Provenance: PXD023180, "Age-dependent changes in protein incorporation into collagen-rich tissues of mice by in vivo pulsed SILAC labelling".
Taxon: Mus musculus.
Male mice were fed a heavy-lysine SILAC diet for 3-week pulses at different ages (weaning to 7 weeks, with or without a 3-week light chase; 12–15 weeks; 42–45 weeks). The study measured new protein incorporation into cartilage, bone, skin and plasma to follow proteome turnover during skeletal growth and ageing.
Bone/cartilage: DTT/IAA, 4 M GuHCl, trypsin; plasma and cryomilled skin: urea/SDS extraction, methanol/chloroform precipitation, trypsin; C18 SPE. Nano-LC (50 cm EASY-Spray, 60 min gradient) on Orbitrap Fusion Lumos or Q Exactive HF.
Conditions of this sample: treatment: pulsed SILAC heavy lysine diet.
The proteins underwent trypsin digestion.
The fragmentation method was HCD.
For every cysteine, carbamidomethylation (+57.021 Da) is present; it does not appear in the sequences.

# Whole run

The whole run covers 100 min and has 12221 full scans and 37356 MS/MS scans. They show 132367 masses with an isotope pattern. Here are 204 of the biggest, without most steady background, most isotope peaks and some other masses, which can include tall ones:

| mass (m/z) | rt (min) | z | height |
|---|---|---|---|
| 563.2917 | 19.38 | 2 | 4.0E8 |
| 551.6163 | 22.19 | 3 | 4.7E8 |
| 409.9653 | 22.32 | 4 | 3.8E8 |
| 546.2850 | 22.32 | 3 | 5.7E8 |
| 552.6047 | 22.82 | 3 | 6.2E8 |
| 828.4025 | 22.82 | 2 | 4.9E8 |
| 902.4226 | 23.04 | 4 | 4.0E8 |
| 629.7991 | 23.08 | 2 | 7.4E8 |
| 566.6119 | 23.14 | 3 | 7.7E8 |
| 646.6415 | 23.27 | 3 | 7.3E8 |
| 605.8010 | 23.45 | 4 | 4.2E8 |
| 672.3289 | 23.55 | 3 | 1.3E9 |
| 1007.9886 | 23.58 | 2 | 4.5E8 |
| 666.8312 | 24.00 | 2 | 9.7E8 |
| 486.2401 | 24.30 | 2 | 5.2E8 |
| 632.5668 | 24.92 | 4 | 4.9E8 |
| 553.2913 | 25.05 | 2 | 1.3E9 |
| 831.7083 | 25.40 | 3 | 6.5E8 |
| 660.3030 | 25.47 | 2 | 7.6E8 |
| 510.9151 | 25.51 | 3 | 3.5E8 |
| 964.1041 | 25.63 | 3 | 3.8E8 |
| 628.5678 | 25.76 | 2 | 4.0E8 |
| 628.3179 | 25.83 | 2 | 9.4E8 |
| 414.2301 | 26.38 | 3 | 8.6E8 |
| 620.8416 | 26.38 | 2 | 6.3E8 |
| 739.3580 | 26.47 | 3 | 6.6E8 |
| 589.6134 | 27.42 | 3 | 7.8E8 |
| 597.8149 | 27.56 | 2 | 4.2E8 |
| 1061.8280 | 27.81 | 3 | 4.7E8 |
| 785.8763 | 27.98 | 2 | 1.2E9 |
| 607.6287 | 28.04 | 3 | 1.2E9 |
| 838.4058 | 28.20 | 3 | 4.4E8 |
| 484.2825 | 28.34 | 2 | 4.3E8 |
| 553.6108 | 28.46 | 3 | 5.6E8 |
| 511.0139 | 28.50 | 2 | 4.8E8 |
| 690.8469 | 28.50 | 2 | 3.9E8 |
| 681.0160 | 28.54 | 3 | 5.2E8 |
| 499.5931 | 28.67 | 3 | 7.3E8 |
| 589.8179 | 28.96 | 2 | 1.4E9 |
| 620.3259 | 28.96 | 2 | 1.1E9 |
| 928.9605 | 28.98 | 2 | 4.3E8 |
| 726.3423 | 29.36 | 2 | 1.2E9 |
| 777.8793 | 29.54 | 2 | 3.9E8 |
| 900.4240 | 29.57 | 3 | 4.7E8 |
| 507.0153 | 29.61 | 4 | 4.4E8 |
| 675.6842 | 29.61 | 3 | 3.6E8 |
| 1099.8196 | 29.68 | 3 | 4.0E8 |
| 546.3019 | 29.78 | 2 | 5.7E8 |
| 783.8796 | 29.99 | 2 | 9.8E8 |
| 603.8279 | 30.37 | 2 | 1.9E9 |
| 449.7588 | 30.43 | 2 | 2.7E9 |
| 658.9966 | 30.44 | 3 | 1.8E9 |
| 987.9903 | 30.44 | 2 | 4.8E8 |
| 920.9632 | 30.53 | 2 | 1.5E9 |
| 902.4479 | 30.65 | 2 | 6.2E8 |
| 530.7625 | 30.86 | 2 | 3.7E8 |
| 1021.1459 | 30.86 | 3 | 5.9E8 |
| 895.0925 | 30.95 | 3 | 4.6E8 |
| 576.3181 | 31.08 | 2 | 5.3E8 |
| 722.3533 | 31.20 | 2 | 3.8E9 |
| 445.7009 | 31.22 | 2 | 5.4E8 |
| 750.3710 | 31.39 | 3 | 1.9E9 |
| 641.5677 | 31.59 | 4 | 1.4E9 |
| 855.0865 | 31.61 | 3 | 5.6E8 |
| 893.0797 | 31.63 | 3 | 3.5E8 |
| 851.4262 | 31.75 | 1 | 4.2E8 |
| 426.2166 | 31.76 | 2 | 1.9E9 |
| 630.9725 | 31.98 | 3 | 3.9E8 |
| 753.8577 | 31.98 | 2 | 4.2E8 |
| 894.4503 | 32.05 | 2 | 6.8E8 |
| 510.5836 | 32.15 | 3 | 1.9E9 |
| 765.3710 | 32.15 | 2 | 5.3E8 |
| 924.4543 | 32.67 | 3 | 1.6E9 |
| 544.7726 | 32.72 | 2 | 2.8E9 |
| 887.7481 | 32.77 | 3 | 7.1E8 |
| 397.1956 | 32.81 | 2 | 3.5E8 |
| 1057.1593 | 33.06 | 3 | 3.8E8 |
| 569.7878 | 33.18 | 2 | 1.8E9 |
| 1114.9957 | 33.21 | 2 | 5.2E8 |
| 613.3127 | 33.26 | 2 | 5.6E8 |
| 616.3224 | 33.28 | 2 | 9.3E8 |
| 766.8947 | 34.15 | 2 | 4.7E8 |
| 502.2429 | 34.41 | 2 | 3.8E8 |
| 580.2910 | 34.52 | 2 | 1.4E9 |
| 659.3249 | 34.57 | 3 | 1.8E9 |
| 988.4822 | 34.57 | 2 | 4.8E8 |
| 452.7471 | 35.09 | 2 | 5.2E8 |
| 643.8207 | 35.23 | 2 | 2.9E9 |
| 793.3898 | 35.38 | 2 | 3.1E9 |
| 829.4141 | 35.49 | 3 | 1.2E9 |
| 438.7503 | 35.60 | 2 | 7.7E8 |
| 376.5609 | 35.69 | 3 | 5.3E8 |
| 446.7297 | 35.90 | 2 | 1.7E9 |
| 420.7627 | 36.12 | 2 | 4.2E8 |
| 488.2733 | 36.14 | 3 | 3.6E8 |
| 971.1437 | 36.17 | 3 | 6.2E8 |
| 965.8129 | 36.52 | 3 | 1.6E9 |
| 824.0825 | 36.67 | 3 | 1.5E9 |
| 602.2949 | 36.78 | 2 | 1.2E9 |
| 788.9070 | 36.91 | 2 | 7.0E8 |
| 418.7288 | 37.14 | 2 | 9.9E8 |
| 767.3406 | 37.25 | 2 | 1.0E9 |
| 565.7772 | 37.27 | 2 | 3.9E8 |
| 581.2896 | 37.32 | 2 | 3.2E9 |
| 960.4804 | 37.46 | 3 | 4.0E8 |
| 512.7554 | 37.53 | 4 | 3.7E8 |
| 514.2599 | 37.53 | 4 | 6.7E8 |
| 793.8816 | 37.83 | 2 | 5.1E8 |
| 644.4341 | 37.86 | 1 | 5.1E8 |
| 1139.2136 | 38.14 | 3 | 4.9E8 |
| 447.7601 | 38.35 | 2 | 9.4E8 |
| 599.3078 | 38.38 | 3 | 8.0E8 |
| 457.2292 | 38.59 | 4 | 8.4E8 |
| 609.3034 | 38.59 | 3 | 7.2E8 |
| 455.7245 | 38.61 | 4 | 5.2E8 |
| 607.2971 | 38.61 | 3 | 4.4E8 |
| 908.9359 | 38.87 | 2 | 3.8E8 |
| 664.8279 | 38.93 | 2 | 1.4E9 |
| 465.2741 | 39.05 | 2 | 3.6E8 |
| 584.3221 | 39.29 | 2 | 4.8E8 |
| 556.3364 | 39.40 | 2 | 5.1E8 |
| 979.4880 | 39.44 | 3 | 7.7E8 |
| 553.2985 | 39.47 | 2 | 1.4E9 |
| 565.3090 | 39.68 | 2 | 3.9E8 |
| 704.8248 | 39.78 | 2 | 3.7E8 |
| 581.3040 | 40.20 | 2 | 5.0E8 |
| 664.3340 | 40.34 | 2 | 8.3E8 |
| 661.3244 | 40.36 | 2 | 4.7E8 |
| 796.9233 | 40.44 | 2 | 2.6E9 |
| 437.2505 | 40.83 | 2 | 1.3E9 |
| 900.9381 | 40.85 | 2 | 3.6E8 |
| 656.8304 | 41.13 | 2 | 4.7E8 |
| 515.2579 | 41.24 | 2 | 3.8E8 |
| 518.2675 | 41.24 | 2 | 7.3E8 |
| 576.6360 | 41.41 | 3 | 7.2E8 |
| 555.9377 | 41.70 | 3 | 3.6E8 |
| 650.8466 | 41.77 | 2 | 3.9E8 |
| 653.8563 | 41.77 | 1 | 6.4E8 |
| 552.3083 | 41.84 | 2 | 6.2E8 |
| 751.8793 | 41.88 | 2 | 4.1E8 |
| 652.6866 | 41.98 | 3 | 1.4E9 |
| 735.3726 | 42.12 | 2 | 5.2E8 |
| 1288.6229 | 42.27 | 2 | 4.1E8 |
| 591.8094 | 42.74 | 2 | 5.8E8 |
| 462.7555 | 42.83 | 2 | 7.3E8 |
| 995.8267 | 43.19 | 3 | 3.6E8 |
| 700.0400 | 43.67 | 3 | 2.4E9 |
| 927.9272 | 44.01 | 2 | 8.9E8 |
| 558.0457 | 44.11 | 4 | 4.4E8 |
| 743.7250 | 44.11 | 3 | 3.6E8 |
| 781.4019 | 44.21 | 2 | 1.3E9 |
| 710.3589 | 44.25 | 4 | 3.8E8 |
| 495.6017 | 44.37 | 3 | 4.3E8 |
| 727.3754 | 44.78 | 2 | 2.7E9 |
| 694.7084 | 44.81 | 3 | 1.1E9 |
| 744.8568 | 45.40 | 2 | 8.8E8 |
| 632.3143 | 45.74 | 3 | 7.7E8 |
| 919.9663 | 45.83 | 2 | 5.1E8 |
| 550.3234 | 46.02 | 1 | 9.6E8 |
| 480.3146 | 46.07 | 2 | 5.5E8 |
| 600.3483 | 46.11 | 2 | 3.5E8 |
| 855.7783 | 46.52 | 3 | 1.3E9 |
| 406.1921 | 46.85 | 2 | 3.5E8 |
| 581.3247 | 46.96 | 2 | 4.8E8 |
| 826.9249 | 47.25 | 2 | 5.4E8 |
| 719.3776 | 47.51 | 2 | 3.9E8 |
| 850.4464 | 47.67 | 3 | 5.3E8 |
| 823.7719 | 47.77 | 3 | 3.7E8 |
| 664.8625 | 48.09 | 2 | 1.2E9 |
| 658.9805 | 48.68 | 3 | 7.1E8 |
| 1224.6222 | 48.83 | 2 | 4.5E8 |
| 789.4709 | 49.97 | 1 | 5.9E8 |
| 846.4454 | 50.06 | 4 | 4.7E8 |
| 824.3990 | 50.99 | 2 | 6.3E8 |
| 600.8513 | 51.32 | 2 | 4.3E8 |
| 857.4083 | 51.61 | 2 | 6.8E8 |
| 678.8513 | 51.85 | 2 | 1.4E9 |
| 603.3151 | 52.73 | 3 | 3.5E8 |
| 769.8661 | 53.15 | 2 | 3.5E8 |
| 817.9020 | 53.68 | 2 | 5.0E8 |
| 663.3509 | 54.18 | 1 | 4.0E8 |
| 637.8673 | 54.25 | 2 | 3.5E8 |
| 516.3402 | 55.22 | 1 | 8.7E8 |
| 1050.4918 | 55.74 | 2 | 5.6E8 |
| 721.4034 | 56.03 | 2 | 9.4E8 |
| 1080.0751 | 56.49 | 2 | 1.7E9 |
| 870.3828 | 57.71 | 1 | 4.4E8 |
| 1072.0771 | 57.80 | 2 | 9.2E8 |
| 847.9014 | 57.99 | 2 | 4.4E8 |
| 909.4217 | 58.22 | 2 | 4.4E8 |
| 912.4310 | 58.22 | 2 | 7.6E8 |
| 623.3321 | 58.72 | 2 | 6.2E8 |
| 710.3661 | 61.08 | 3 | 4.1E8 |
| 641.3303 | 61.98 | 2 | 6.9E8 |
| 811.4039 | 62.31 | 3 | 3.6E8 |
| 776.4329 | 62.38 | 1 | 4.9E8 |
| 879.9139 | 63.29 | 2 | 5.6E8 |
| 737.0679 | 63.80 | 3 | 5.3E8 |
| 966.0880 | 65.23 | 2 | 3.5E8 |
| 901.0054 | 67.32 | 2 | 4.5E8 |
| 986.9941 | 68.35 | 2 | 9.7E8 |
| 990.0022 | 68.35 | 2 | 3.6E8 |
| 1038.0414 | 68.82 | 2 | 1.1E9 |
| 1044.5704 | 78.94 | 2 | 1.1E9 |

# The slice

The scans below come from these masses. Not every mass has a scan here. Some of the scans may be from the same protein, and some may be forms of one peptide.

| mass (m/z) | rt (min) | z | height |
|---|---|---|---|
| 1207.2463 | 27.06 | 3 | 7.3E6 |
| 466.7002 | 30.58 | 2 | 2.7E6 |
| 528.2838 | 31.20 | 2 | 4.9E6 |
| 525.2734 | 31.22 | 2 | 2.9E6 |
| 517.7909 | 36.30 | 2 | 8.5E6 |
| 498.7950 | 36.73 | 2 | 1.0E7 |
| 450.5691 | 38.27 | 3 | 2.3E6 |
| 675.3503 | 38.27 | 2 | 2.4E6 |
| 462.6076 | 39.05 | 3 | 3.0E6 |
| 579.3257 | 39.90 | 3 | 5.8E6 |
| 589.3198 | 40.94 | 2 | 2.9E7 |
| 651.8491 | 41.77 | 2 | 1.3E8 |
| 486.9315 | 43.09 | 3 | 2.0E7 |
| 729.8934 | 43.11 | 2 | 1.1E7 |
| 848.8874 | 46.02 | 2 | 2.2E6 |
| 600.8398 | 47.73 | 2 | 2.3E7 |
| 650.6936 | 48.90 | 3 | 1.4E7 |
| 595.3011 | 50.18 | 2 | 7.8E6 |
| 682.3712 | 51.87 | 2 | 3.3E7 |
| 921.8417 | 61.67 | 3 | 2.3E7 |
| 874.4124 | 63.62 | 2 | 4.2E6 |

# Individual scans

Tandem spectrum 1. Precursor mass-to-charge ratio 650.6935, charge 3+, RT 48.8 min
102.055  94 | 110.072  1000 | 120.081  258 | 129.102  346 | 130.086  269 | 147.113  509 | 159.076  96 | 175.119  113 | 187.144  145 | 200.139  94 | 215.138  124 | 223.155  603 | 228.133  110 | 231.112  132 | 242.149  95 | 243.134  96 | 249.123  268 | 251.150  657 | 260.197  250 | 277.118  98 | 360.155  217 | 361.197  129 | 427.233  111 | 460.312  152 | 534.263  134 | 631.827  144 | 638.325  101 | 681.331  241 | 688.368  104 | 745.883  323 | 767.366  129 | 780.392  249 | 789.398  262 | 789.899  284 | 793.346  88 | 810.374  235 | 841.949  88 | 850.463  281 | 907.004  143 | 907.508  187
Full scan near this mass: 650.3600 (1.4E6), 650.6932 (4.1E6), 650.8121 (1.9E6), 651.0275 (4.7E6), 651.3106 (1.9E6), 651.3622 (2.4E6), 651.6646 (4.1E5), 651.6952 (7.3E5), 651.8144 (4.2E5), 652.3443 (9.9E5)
Marked peaks:
y1 147.11
y2 260.20
y3²⁺ 187.14
y4 460.31
y15²⁺ 850.46
y16²⁺ 907.00
b2 251.15
b11²⁺ 631.83
b12²⁺ 688.37
b13²⁺ 745.88
b14²⁺ 789.40
y1-H2O 129.10
y1-NH3 130.09
y15-NH3²⁺ 841.95
b3-H2O 361.20
b14-H2O²⁺ 780.39
a2 223.16
int EL-CO 215.14
int LQ 242.15
int EL 243.13
immonium E 102.06
immonium H 110.07
b14²⁺ iso1 789.90
y16²⁺ iso1 907.51
Best candidate: HLQLAIRGDEELDSLIK (0.99)
Protein: Histone H2A.Z (H2az1, P0C0S6) (or a close relative)

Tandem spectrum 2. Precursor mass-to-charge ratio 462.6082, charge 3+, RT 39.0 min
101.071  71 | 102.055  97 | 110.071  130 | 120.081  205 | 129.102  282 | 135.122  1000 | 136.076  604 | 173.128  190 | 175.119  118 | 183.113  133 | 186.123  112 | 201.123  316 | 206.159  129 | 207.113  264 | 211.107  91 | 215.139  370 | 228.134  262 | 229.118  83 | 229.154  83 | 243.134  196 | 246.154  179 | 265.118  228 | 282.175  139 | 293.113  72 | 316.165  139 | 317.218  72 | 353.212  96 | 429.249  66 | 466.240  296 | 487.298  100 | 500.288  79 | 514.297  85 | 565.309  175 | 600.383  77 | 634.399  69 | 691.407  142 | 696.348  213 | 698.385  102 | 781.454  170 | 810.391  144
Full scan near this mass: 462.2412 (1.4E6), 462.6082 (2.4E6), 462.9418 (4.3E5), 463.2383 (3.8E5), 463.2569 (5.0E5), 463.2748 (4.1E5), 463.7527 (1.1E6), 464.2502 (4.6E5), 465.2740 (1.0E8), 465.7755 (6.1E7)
Marked peaks:
y2 282.18
y3 353.21
y7 781.45
b2 243.13
y9-NH3²⁺ 514.30
a2 215.14
immonium E 102.06
immonium F 120.08
Best candidate: IEVEK[Label:13C(6)]PFAIAK[Label:13C(6)]E (0.50) / VTIMPKDIQLAR via the M+1 peak (0.20) / other (0.30)
Different peptides fit this precursor.
Protein: Peptidyl-prolyl cis-trans isomerase B (Ppib, P24369), if the peptide is right

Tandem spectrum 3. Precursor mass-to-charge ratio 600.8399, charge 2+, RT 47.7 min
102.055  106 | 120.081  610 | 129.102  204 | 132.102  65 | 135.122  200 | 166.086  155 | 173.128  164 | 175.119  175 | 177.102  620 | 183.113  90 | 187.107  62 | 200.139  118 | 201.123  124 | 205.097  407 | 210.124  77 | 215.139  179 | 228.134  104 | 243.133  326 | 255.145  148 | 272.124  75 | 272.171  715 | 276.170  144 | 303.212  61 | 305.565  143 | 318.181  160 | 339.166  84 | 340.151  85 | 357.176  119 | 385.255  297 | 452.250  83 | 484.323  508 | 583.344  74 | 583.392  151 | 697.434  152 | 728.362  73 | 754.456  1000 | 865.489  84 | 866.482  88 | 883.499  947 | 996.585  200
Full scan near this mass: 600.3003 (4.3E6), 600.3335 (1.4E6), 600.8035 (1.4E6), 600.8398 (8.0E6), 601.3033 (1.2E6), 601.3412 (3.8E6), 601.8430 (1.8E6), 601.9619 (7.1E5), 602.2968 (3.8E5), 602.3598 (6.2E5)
Marked peaks:
y1 175.12
y2 272.17
y3 385.26
y4 484.32
y5 583.39
y6 697.43
y7 754.46
y8 883.50
y9 996.59
b2 205.10
b3 318.18
y2-NH3 255.15
y8-H2O 865.49
a2 177.10
int IE-CO 215.14
int IE 243.13
immonium E 102.06
immonium F 120.08
Best candidate: GFIEGNVVIPR (0.99)
Protein: CD44 antigen (Cd44, P15379)

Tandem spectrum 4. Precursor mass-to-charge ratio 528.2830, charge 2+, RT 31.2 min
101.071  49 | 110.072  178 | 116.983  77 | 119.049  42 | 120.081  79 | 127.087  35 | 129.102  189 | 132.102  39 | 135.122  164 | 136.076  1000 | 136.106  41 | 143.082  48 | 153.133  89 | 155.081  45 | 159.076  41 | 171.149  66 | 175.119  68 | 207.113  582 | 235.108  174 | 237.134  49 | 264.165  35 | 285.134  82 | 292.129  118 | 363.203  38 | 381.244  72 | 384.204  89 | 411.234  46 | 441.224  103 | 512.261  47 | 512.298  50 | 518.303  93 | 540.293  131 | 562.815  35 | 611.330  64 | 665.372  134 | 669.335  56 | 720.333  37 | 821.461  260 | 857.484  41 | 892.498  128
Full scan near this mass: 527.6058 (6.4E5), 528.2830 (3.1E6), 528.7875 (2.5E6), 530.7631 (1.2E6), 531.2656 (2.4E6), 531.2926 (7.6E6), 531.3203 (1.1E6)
Marked peaks:
y1 153.13
y3 381.24
y4 518.30
y5 665.37
y7 821.46
y7²⁺ 411.23
y8 892.50
b2 235.11
b3 292.13
y1-H2O 135.12
y1-NH3 136.11
y2-H2O 264.17
a2 207.11
int HV 237.13
int FH 285.13
int VFH 384.20
int GVFH 441.22
immonium H 110.07
immonium F 120.08
immonium Y 136.08
Best candidate: YAGVFHVEK[Label:13C(6)] (0.99)
Protein: CD44 antigen (Cd44, P15379)

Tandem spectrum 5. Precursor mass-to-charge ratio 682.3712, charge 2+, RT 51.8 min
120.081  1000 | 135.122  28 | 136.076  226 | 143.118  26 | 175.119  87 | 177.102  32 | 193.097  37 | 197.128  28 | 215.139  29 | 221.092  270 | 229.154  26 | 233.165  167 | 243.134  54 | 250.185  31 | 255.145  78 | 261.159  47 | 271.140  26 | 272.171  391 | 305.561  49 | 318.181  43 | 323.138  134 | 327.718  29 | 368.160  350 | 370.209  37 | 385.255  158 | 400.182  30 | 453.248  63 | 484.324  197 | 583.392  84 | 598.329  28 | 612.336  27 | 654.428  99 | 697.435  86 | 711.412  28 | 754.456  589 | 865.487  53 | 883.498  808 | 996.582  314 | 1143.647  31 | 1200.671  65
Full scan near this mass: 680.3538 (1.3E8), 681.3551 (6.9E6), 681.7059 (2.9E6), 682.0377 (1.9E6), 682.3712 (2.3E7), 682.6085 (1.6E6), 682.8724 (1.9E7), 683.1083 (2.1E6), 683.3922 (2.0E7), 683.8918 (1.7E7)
Compared with scan 3, this peptide measures about 163.06 Da heavier. Shared peaks include that scan's y2, y3, y4, y5, y6, y7, y8 and y9. Shifted by that mass: that scan's b2 to 368.16 (b3 here).
Marked peaks:
y1 175.12
y2 272.17
y3 385.26
y4 484.32
y5 583.39
y6 697.44
y7 754.46
y8 883.50
y9 996.58
y10 1143.65
y11 1200.67
b2 221.09
b3 368.16
y2-NH3 255.15
y8-H2O 865.49
a2 193.10
int IE-CO 215.14
int FI-CO 233.17
int IE 243.13
int FI 261.16
int GNV 271.14
int GFI 318.18
int GNVV 370.21
int EGNV 400.18
immonium F 120.08
immonium Y 136.08
Best candidate: YGFIEGNVVIPR (0.99)
Protein: CD44 antigen (Cd44, P15379)

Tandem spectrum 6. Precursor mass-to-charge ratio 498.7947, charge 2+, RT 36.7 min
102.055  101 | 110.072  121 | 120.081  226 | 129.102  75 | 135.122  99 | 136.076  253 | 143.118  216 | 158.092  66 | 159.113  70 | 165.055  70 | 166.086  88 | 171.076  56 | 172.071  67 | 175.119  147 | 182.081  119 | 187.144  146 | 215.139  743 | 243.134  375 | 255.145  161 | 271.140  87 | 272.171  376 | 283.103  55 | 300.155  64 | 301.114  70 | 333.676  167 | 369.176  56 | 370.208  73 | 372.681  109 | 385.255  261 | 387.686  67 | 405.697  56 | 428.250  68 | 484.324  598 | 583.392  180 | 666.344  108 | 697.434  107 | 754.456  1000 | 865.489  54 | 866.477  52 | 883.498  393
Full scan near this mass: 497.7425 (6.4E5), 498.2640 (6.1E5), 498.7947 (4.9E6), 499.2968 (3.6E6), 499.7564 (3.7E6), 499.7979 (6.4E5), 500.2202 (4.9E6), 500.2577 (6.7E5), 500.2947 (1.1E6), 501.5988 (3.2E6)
Against scan 3, this peptide measures about 204.09 Da lighter. Recurring here: scan 3's y1, y2, y3, y4, y5, y6, y7 and y8.
Marked peaks:
y1 175.12
y2 272.17
y3 385.26
y4 484.32
y5 583.39
y6 697.43
y7 754.46
y8 883.50
b2 243.13
b3 300.16
y1-NH3 158.09
y2-NH3 255.15
y8-H2O 865.49
y8-NH3 866.48
a2 215.14
int GN 172.07
int GNV 271.14
int EGN-H2O 283.10
int EGN 301.11
int GNVV 370.21
immonium E 102.06
Best candidate: IEGNVVIPR (0.99)
Protein: CD44 antigen (Cd44, P15379)

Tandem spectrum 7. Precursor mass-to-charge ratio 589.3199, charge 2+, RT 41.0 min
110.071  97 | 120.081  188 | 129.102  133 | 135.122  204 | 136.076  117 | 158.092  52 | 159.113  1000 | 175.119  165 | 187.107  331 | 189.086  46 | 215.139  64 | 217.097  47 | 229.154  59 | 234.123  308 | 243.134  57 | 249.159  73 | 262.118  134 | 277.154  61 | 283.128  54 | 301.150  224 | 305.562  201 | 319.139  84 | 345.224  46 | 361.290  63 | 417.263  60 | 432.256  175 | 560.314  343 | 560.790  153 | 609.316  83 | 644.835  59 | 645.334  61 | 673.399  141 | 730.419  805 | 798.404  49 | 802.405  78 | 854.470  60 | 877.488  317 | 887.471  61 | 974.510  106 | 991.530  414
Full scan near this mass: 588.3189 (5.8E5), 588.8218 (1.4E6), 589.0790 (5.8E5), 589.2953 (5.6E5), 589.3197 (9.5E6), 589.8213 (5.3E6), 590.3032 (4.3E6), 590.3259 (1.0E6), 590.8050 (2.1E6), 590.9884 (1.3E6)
Marked peaks:
y1 175.12
y3 345.22
y4 432.26
y5 560.31
y6 673.40
y7 730.42
y8 877.49
y9 991.53
b2 187.11
b3 301.15
y1-NH3 158.09
y9-NH3 974.51
a2 159.11
int NF-CO 234.12
int NF 262.12
int NFG 319.14
immonium F 120.08
Best candidate: SVNFGIQSAVR (0.99)
Protein: Bone marrow proteoglycan (Prg2, Q61878)

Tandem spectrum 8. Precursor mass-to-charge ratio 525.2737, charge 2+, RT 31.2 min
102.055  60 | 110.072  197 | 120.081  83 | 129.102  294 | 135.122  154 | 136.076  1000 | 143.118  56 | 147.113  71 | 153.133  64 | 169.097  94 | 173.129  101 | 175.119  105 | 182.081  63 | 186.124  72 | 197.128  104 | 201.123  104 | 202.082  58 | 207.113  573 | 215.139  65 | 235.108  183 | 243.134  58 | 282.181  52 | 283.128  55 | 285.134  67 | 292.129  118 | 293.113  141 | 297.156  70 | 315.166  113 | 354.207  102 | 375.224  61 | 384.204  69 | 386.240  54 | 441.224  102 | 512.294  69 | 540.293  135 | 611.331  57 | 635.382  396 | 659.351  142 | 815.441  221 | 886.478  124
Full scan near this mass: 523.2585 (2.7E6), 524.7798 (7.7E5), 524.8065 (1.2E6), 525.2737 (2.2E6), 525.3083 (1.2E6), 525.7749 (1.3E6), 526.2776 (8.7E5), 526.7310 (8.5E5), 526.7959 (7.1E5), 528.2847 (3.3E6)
Relative to scan 4, the neutral mass is about 6.02 Da lighter. Recurring here: that scan's b2 and b3. Shifted by that mass: scan 4's y1 to 147.11, y3 to 375.22, y5 to 659.35, y7 to 815.44, y8 to 886.48.
Marked peaks:
y1 147.11
y3 375.22
y5 659.35
y7 815.44
y8 886.48
b2 235.11
b3 292.13
y1-H2O 129.10
a2 207.11
int FH 285.13
int VFH 384.20
int GVFH 441.22
immonium E 102.06
immonium H 110.07
immonium F 120.08
immonium Y 136.08
Best candidate: YAGVFHVEK (0.99)
Protein: CD44 antigen (Cd44, P15379)

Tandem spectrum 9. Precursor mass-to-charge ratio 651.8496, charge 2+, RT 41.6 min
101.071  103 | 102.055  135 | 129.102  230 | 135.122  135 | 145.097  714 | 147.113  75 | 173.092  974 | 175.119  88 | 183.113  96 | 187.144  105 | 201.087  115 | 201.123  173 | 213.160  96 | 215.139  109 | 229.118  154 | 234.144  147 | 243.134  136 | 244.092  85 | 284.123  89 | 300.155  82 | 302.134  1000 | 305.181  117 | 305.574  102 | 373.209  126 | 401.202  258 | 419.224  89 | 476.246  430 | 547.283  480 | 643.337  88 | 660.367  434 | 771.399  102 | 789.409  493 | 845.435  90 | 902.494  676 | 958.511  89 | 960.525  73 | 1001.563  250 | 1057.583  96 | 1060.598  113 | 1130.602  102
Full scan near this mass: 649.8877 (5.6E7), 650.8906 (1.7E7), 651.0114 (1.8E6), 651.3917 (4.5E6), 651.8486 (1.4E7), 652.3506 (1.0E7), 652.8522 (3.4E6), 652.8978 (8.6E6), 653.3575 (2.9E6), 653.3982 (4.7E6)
Marked peaks:
y1 147.11
y2 234.14
y3 305.18
y4 419.22
y5 476.25
y6 547.28
y7 660.37
y8 789.41
y9 902.49
y10 1001.56
y11 1130.60
b2 173.09
b3 302.13
b4 401.20
y1-H2O 129.10
y8-H2O 771.40
b3-H2O 284.12
a2 145.10
a4 373.21
int AE 201.09
int EV-CO 201.12
int VL 213.16
int LE-CO 215.14
int EV 229.12
int LE 243.13
int AEV 300.16
immonium E 102.06
Best candidate: TAEVLELAGNASK (0.99)
Protein: Histone H2A.Z (H2az1, P0C0S6) (or a close relative)

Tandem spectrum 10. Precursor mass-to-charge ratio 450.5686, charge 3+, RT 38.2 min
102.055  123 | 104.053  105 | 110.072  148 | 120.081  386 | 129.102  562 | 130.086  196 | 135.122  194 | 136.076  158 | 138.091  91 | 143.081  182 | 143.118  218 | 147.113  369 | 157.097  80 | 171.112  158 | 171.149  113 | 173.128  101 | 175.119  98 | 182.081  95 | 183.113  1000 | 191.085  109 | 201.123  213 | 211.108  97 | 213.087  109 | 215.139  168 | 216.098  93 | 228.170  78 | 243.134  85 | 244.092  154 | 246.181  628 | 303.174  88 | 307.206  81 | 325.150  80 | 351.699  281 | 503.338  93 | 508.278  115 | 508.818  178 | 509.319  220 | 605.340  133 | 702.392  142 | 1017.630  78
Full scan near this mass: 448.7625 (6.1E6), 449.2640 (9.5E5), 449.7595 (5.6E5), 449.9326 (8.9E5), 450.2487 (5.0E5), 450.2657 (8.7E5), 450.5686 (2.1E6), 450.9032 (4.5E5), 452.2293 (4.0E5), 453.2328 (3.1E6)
Marked peaks:
y1 147.11
y2 246.18
y4 508.28
y1-H2O 129.10
y1-NH3 130.09
y2-H2O 228.17
b2-H2O 211.11
b3-H2O 325.15
a1 102.06
a2 201.12
immonium F 120.08
Best candidate: EVNELEKFDVK (0.85) / other (0.15)
Protein: Lumican (Lum, P51885)

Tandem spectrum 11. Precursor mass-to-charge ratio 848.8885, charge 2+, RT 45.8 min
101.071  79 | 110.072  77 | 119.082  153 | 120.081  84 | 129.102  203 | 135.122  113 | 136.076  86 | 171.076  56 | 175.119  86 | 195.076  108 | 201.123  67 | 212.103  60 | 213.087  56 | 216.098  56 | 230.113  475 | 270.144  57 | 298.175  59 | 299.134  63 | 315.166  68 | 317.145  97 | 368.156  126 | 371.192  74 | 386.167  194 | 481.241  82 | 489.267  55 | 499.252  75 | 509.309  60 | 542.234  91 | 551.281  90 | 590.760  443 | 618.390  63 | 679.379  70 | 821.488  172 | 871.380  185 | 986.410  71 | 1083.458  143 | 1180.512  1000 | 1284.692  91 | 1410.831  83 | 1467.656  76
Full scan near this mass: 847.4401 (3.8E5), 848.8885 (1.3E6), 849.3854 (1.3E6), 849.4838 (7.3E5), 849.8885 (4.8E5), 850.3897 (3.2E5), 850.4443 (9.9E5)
Marked peaks:
y1 175.12
y6 871.38
y7 986.41
y8 1083.46
y8²⁺ 542.23
y9 1180.51
y9²⁺ 590.76
y12 1467.66
b2 230.11
b3 317.15
b2-H2O 212.10
b2-NH3 213.09
b3-H2O 299.13
b4-H2O 386.17
b5-H2O 499.25
int SL 201.12
int QS 216.10
int SLP 298.18
immonium Q 101.07
immonium Y 136.08
Best candidate: TQSSLPPDMYECLR (0.99)
Protein: Lumican (Lum, P51885)

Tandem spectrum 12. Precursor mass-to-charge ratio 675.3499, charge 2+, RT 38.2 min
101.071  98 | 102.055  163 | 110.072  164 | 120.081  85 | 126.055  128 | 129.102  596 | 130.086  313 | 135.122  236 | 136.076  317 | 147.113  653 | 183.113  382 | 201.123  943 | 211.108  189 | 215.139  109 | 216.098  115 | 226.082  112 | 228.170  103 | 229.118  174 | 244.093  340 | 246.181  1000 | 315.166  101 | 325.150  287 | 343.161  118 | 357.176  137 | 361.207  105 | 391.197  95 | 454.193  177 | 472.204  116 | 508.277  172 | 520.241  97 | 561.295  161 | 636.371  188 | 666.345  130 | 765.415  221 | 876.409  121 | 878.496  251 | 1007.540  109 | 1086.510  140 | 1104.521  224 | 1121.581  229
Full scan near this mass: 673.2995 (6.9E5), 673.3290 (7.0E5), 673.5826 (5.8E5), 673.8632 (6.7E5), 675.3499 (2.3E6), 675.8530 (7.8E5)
Same neutral mass as scan 10, in a different charge state and at about the same time. The peaks in common include that scan's y1, y2 and y4.
Marked peaks:
y1 147.11
y2 246.18
y3 361.21
y4 508.28
y5 636.37
y6 765.42
y7 878.50
y8 1007.54
y9 1121.58
y9²⁺ 561.30
b2 229.12
b3 343.16
b4 472.20
b9 1104.52
y1-H2O 129.10
y1-NH3 130.09
y2-H2O 228.17
b2-H2O 211.11
b3-H2O 325.15
b4-H2O 454.19
b9-H2O 1086.51
a1 102.06
a2 201.12
a3 315.17
prec-H2O²⁺ 666.35
int NE-CO 216.10
int NE-H2O 226.08
int NE 244.09
int NEL 357.18
int KFD 391.20
int EKFD 520.24
immonium F 120.08
Best candidate: EVNELEKFDVK (0.99)
Protein: Lumican (Lum, P51885)

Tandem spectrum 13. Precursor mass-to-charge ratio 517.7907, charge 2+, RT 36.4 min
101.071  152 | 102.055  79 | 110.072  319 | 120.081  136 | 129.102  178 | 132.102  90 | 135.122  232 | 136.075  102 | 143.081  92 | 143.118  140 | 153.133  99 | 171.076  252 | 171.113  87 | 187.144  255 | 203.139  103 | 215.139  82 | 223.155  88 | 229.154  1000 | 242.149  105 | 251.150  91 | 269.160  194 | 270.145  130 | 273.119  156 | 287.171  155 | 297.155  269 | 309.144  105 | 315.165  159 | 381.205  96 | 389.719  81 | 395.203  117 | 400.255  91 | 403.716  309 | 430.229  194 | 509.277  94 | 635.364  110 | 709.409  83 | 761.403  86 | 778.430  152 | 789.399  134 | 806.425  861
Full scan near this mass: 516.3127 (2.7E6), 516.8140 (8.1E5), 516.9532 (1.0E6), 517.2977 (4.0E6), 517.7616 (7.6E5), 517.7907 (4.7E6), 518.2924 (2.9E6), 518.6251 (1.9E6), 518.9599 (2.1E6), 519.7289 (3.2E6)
Marked peaks:
y1 132.10
y2 229.15
b2 251.15
b5 635.36
b7 806.43
b7²⁺ 403.72
b7-NH3 789.40
b7-NH3²⁺ 395.20
a2 223.16
a7 778.43
prec-NH3²⁺ 509.28
immonium H 110.07
Best candidate: HLRLDGNPL (0.95)
Protein: Lumican (Lum, P51885)

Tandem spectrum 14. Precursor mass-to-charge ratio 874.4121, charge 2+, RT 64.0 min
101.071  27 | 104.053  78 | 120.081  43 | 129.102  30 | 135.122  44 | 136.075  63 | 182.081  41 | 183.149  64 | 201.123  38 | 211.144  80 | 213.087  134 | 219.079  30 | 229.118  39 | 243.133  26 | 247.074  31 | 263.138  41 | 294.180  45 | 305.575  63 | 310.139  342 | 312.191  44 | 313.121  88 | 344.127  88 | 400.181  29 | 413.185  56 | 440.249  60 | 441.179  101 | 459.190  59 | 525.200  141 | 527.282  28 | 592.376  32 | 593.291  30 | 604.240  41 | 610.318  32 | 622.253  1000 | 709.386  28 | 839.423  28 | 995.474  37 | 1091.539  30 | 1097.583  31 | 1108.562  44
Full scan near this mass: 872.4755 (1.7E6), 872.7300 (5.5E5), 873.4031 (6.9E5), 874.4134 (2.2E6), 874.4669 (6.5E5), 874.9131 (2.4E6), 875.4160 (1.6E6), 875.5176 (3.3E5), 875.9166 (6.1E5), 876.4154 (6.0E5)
Marked peaks:
y1 182.08
y2 313.12
y4 525.20
y5 622.25
b2 229.12
b4 400.18
b6 610.32
b8 839.42
y5-H2O 604.24
b6-NH3 593.29
b10-H2O 995.47
b11-H2O 1108.56
a2 201.12
int PL-CO 183.15
int PL 211.14
int PD 213.09
int DM-CO 219.08
int DM 247.07
int PLT-H2O 294.18
int PPD 310.14
int PLT 312.19
int PDM 344.13
int PLTQ 440.25
int PPDM 441.18
int PLTQS 527.28
immonium Q 101.07
immonium M 104.05
immonium Y 136.08
Best candidate: LDGNPLTQSSLPPDMY (0.99)
Protein: Lumican (Lum, P51885)

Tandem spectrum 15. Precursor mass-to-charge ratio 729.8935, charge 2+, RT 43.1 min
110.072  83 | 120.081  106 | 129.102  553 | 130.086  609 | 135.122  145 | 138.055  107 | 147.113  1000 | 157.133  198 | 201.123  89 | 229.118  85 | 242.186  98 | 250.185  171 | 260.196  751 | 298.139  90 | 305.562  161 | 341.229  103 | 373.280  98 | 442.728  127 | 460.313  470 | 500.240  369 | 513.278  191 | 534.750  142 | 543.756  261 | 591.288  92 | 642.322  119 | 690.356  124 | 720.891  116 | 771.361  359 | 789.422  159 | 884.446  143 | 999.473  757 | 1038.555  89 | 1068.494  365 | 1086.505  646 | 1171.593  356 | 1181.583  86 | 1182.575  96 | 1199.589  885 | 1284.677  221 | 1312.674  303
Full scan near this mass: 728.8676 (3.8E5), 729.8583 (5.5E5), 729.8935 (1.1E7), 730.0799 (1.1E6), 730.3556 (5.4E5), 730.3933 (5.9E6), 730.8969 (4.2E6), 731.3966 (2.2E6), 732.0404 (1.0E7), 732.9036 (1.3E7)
Compared with scan 1, this peptide measures about 491.29 Da lighter. Recurring here: scan 1's y1, y2 and y4. Shifted by that mass, divided by the ion's charge: scan 1's b12²⁺ to 442.73 (b8²⁺ here), b13²⁺ to 500.24 (b9²⁺ here), b14²⁺ to 543.76 (b10²⁺ here).
Marked peaks:
y1 147.11
y2 260.20
y3 373.28
y4 460.31
b3 341.23
b5 513.28
b6 642.32
b7 771.36
b8 884.45
b8²⁺ 442.73
b9 999.47
b9²⁺ 500.24
b10 1086.51
b10²⁺ 543.76
b11 1199.59
b12 1312.67
y1-H2O 129.10
y1-NH3 130.09
y2-H2O 242.19
b10-H2O 1068.49
b10-H2O²⁺ 534.75
b11-H2O 1181.58
b11-H2O²⁺ 591.29
a2 157.13
a11 1171.59
a12 1284.68
prec-H2O²⁺ 720.89
int SL 201.12
int LD 229.12
Best candidate: AIRGDEELDSLIK (0.99)
Protein: Histone H2A.Z (H2az1, P0C0S6) (or a close relative)

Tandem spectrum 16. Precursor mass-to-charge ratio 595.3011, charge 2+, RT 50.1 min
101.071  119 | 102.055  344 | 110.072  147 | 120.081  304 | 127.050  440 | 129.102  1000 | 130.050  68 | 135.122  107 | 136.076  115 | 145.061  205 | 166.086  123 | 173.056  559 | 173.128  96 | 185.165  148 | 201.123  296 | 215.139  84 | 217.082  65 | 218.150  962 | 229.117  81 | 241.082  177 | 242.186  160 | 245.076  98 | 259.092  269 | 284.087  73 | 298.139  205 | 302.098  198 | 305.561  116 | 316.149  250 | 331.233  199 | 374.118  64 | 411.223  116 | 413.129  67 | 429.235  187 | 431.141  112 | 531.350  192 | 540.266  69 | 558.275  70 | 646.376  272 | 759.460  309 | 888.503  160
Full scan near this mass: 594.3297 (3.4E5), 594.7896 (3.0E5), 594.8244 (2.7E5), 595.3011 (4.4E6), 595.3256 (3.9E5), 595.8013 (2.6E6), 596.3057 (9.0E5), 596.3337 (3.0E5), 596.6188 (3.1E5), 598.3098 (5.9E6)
Marked peaks:
y2 218.15
y3 331.23
y5 531.35
y6 646.38
y7 759.46
y8 888.50
b2 173.06
b3 302.10
b4 431.14
y2-NH3 201.12
y10-NH3²⁺ 558.28
b3-H2O 284.09
b4-H2O 413.13
a2 145.06
int DE-CO 217.08
int LD 229.12
int EE-H2O 241.08
int IK 242.19
int DE 245.08
int EE 259.09
int LDS-H2O 298.14
int LDS 316.15
int DEE 374.12
int LDSL 429.24
immonium E 102.06
Best candidate: GDEELDSLIKA (0.99)
Protein: Histone H2A.Z (H2az1, P0C0S6) (or a close relative)

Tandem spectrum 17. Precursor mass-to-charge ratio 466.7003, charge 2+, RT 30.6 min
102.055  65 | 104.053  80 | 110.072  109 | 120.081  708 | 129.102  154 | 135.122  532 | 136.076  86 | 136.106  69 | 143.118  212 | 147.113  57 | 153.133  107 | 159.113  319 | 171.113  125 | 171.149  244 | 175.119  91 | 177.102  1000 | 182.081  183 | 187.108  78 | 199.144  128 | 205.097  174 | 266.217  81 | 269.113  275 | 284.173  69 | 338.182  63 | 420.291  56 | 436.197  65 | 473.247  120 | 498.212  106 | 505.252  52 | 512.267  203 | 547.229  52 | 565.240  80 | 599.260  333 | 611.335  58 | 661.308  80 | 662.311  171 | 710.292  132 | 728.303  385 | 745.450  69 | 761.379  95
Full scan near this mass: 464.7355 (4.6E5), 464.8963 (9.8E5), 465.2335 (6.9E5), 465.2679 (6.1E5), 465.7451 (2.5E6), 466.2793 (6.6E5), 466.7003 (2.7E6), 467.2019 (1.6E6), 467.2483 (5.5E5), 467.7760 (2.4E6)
Marked peaks:
y1 182.08
y2 338.18
y3 498.21
y4 599.26
y5 728.30
b2 205.10
y5-H2O 710.29
a2 177.10
int ETCR 547.23
immonium E 102.06
immonium F 120.08
immonium Y 136.08
Best candidate: GFETCRY (0.99)
Protein: CD44 antigen (Cd44, P15379)

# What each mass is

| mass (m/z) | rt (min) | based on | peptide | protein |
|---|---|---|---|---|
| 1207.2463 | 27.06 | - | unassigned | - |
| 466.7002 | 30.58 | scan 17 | GFETCRY | Cd44 |
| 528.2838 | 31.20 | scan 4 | YAGVFHVEK[Label:13C(6)] | Cd44 |
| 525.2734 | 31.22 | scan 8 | YAGVFHVEK | Cd44 |
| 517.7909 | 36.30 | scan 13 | HLRLDGNPL | Lum |
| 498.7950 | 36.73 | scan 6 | IEGNVVIPR | Cd44 |
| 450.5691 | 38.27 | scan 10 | EVNELEKFDVK | Lum |
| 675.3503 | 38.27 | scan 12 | EVNELEKFDVK | Lum |
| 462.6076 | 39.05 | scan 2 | IEVEK[Label:13C(6)]PFAIAK[Label:13C(6)]E (uncertain) | Ppib, if the peptide is right |
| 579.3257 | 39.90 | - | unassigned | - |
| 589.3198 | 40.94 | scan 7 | SVNFGIQSAVR | Prg2 |
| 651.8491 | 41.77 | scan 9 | TAEVLELAGNASK | H2az1 (or a close relative) |
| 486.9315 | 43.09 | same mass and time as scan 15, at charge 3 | AIRGDEELDSLIK | H2az1 (or a close relative) |
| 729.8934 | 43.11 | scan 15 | AIRGDEELDSLIK | H2az1 (or a close relative) |
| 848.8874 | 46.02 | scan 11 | TQSSLPPDMYECLR | Lum |
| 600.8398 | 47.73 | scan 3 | GFIEGNVVIPR | Cd44 |
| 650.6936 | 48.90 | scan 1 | HLQLAIRGDEELDSLIK | H2az1 (or a close relative) |
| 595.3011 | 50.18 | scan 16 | GDEELDSLIKA | H2az1 (or a close relative) |
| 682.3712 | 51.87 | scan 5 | YGFIEGNVVIPR | Cd44 |
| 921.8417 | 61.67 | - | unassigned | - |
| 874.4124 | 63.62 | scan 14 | LDGNPLTQSSLPPDMY | Lum |

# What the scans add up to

- Scans 1, 9, 15 and 16: 4 peptides of Histone H2A.Z (H2az1, P0C0S6). These scans cover residues 63-75 and 86-103 of its 128 residues. Each could also come from a close relative.
- Scans 3, 4, 5, 6, 8 and 17: 5 peptides of CD44 antigen (Cd44, P15379). These scans cover residues 32-40 and 75-92 of its 778 residues.
- Scans 10, 11, 12, 13 and 14: 4 peptides of Lumican (Lum, P51885). These scans cover residues 282-292 and 308-330 of its 338 residues.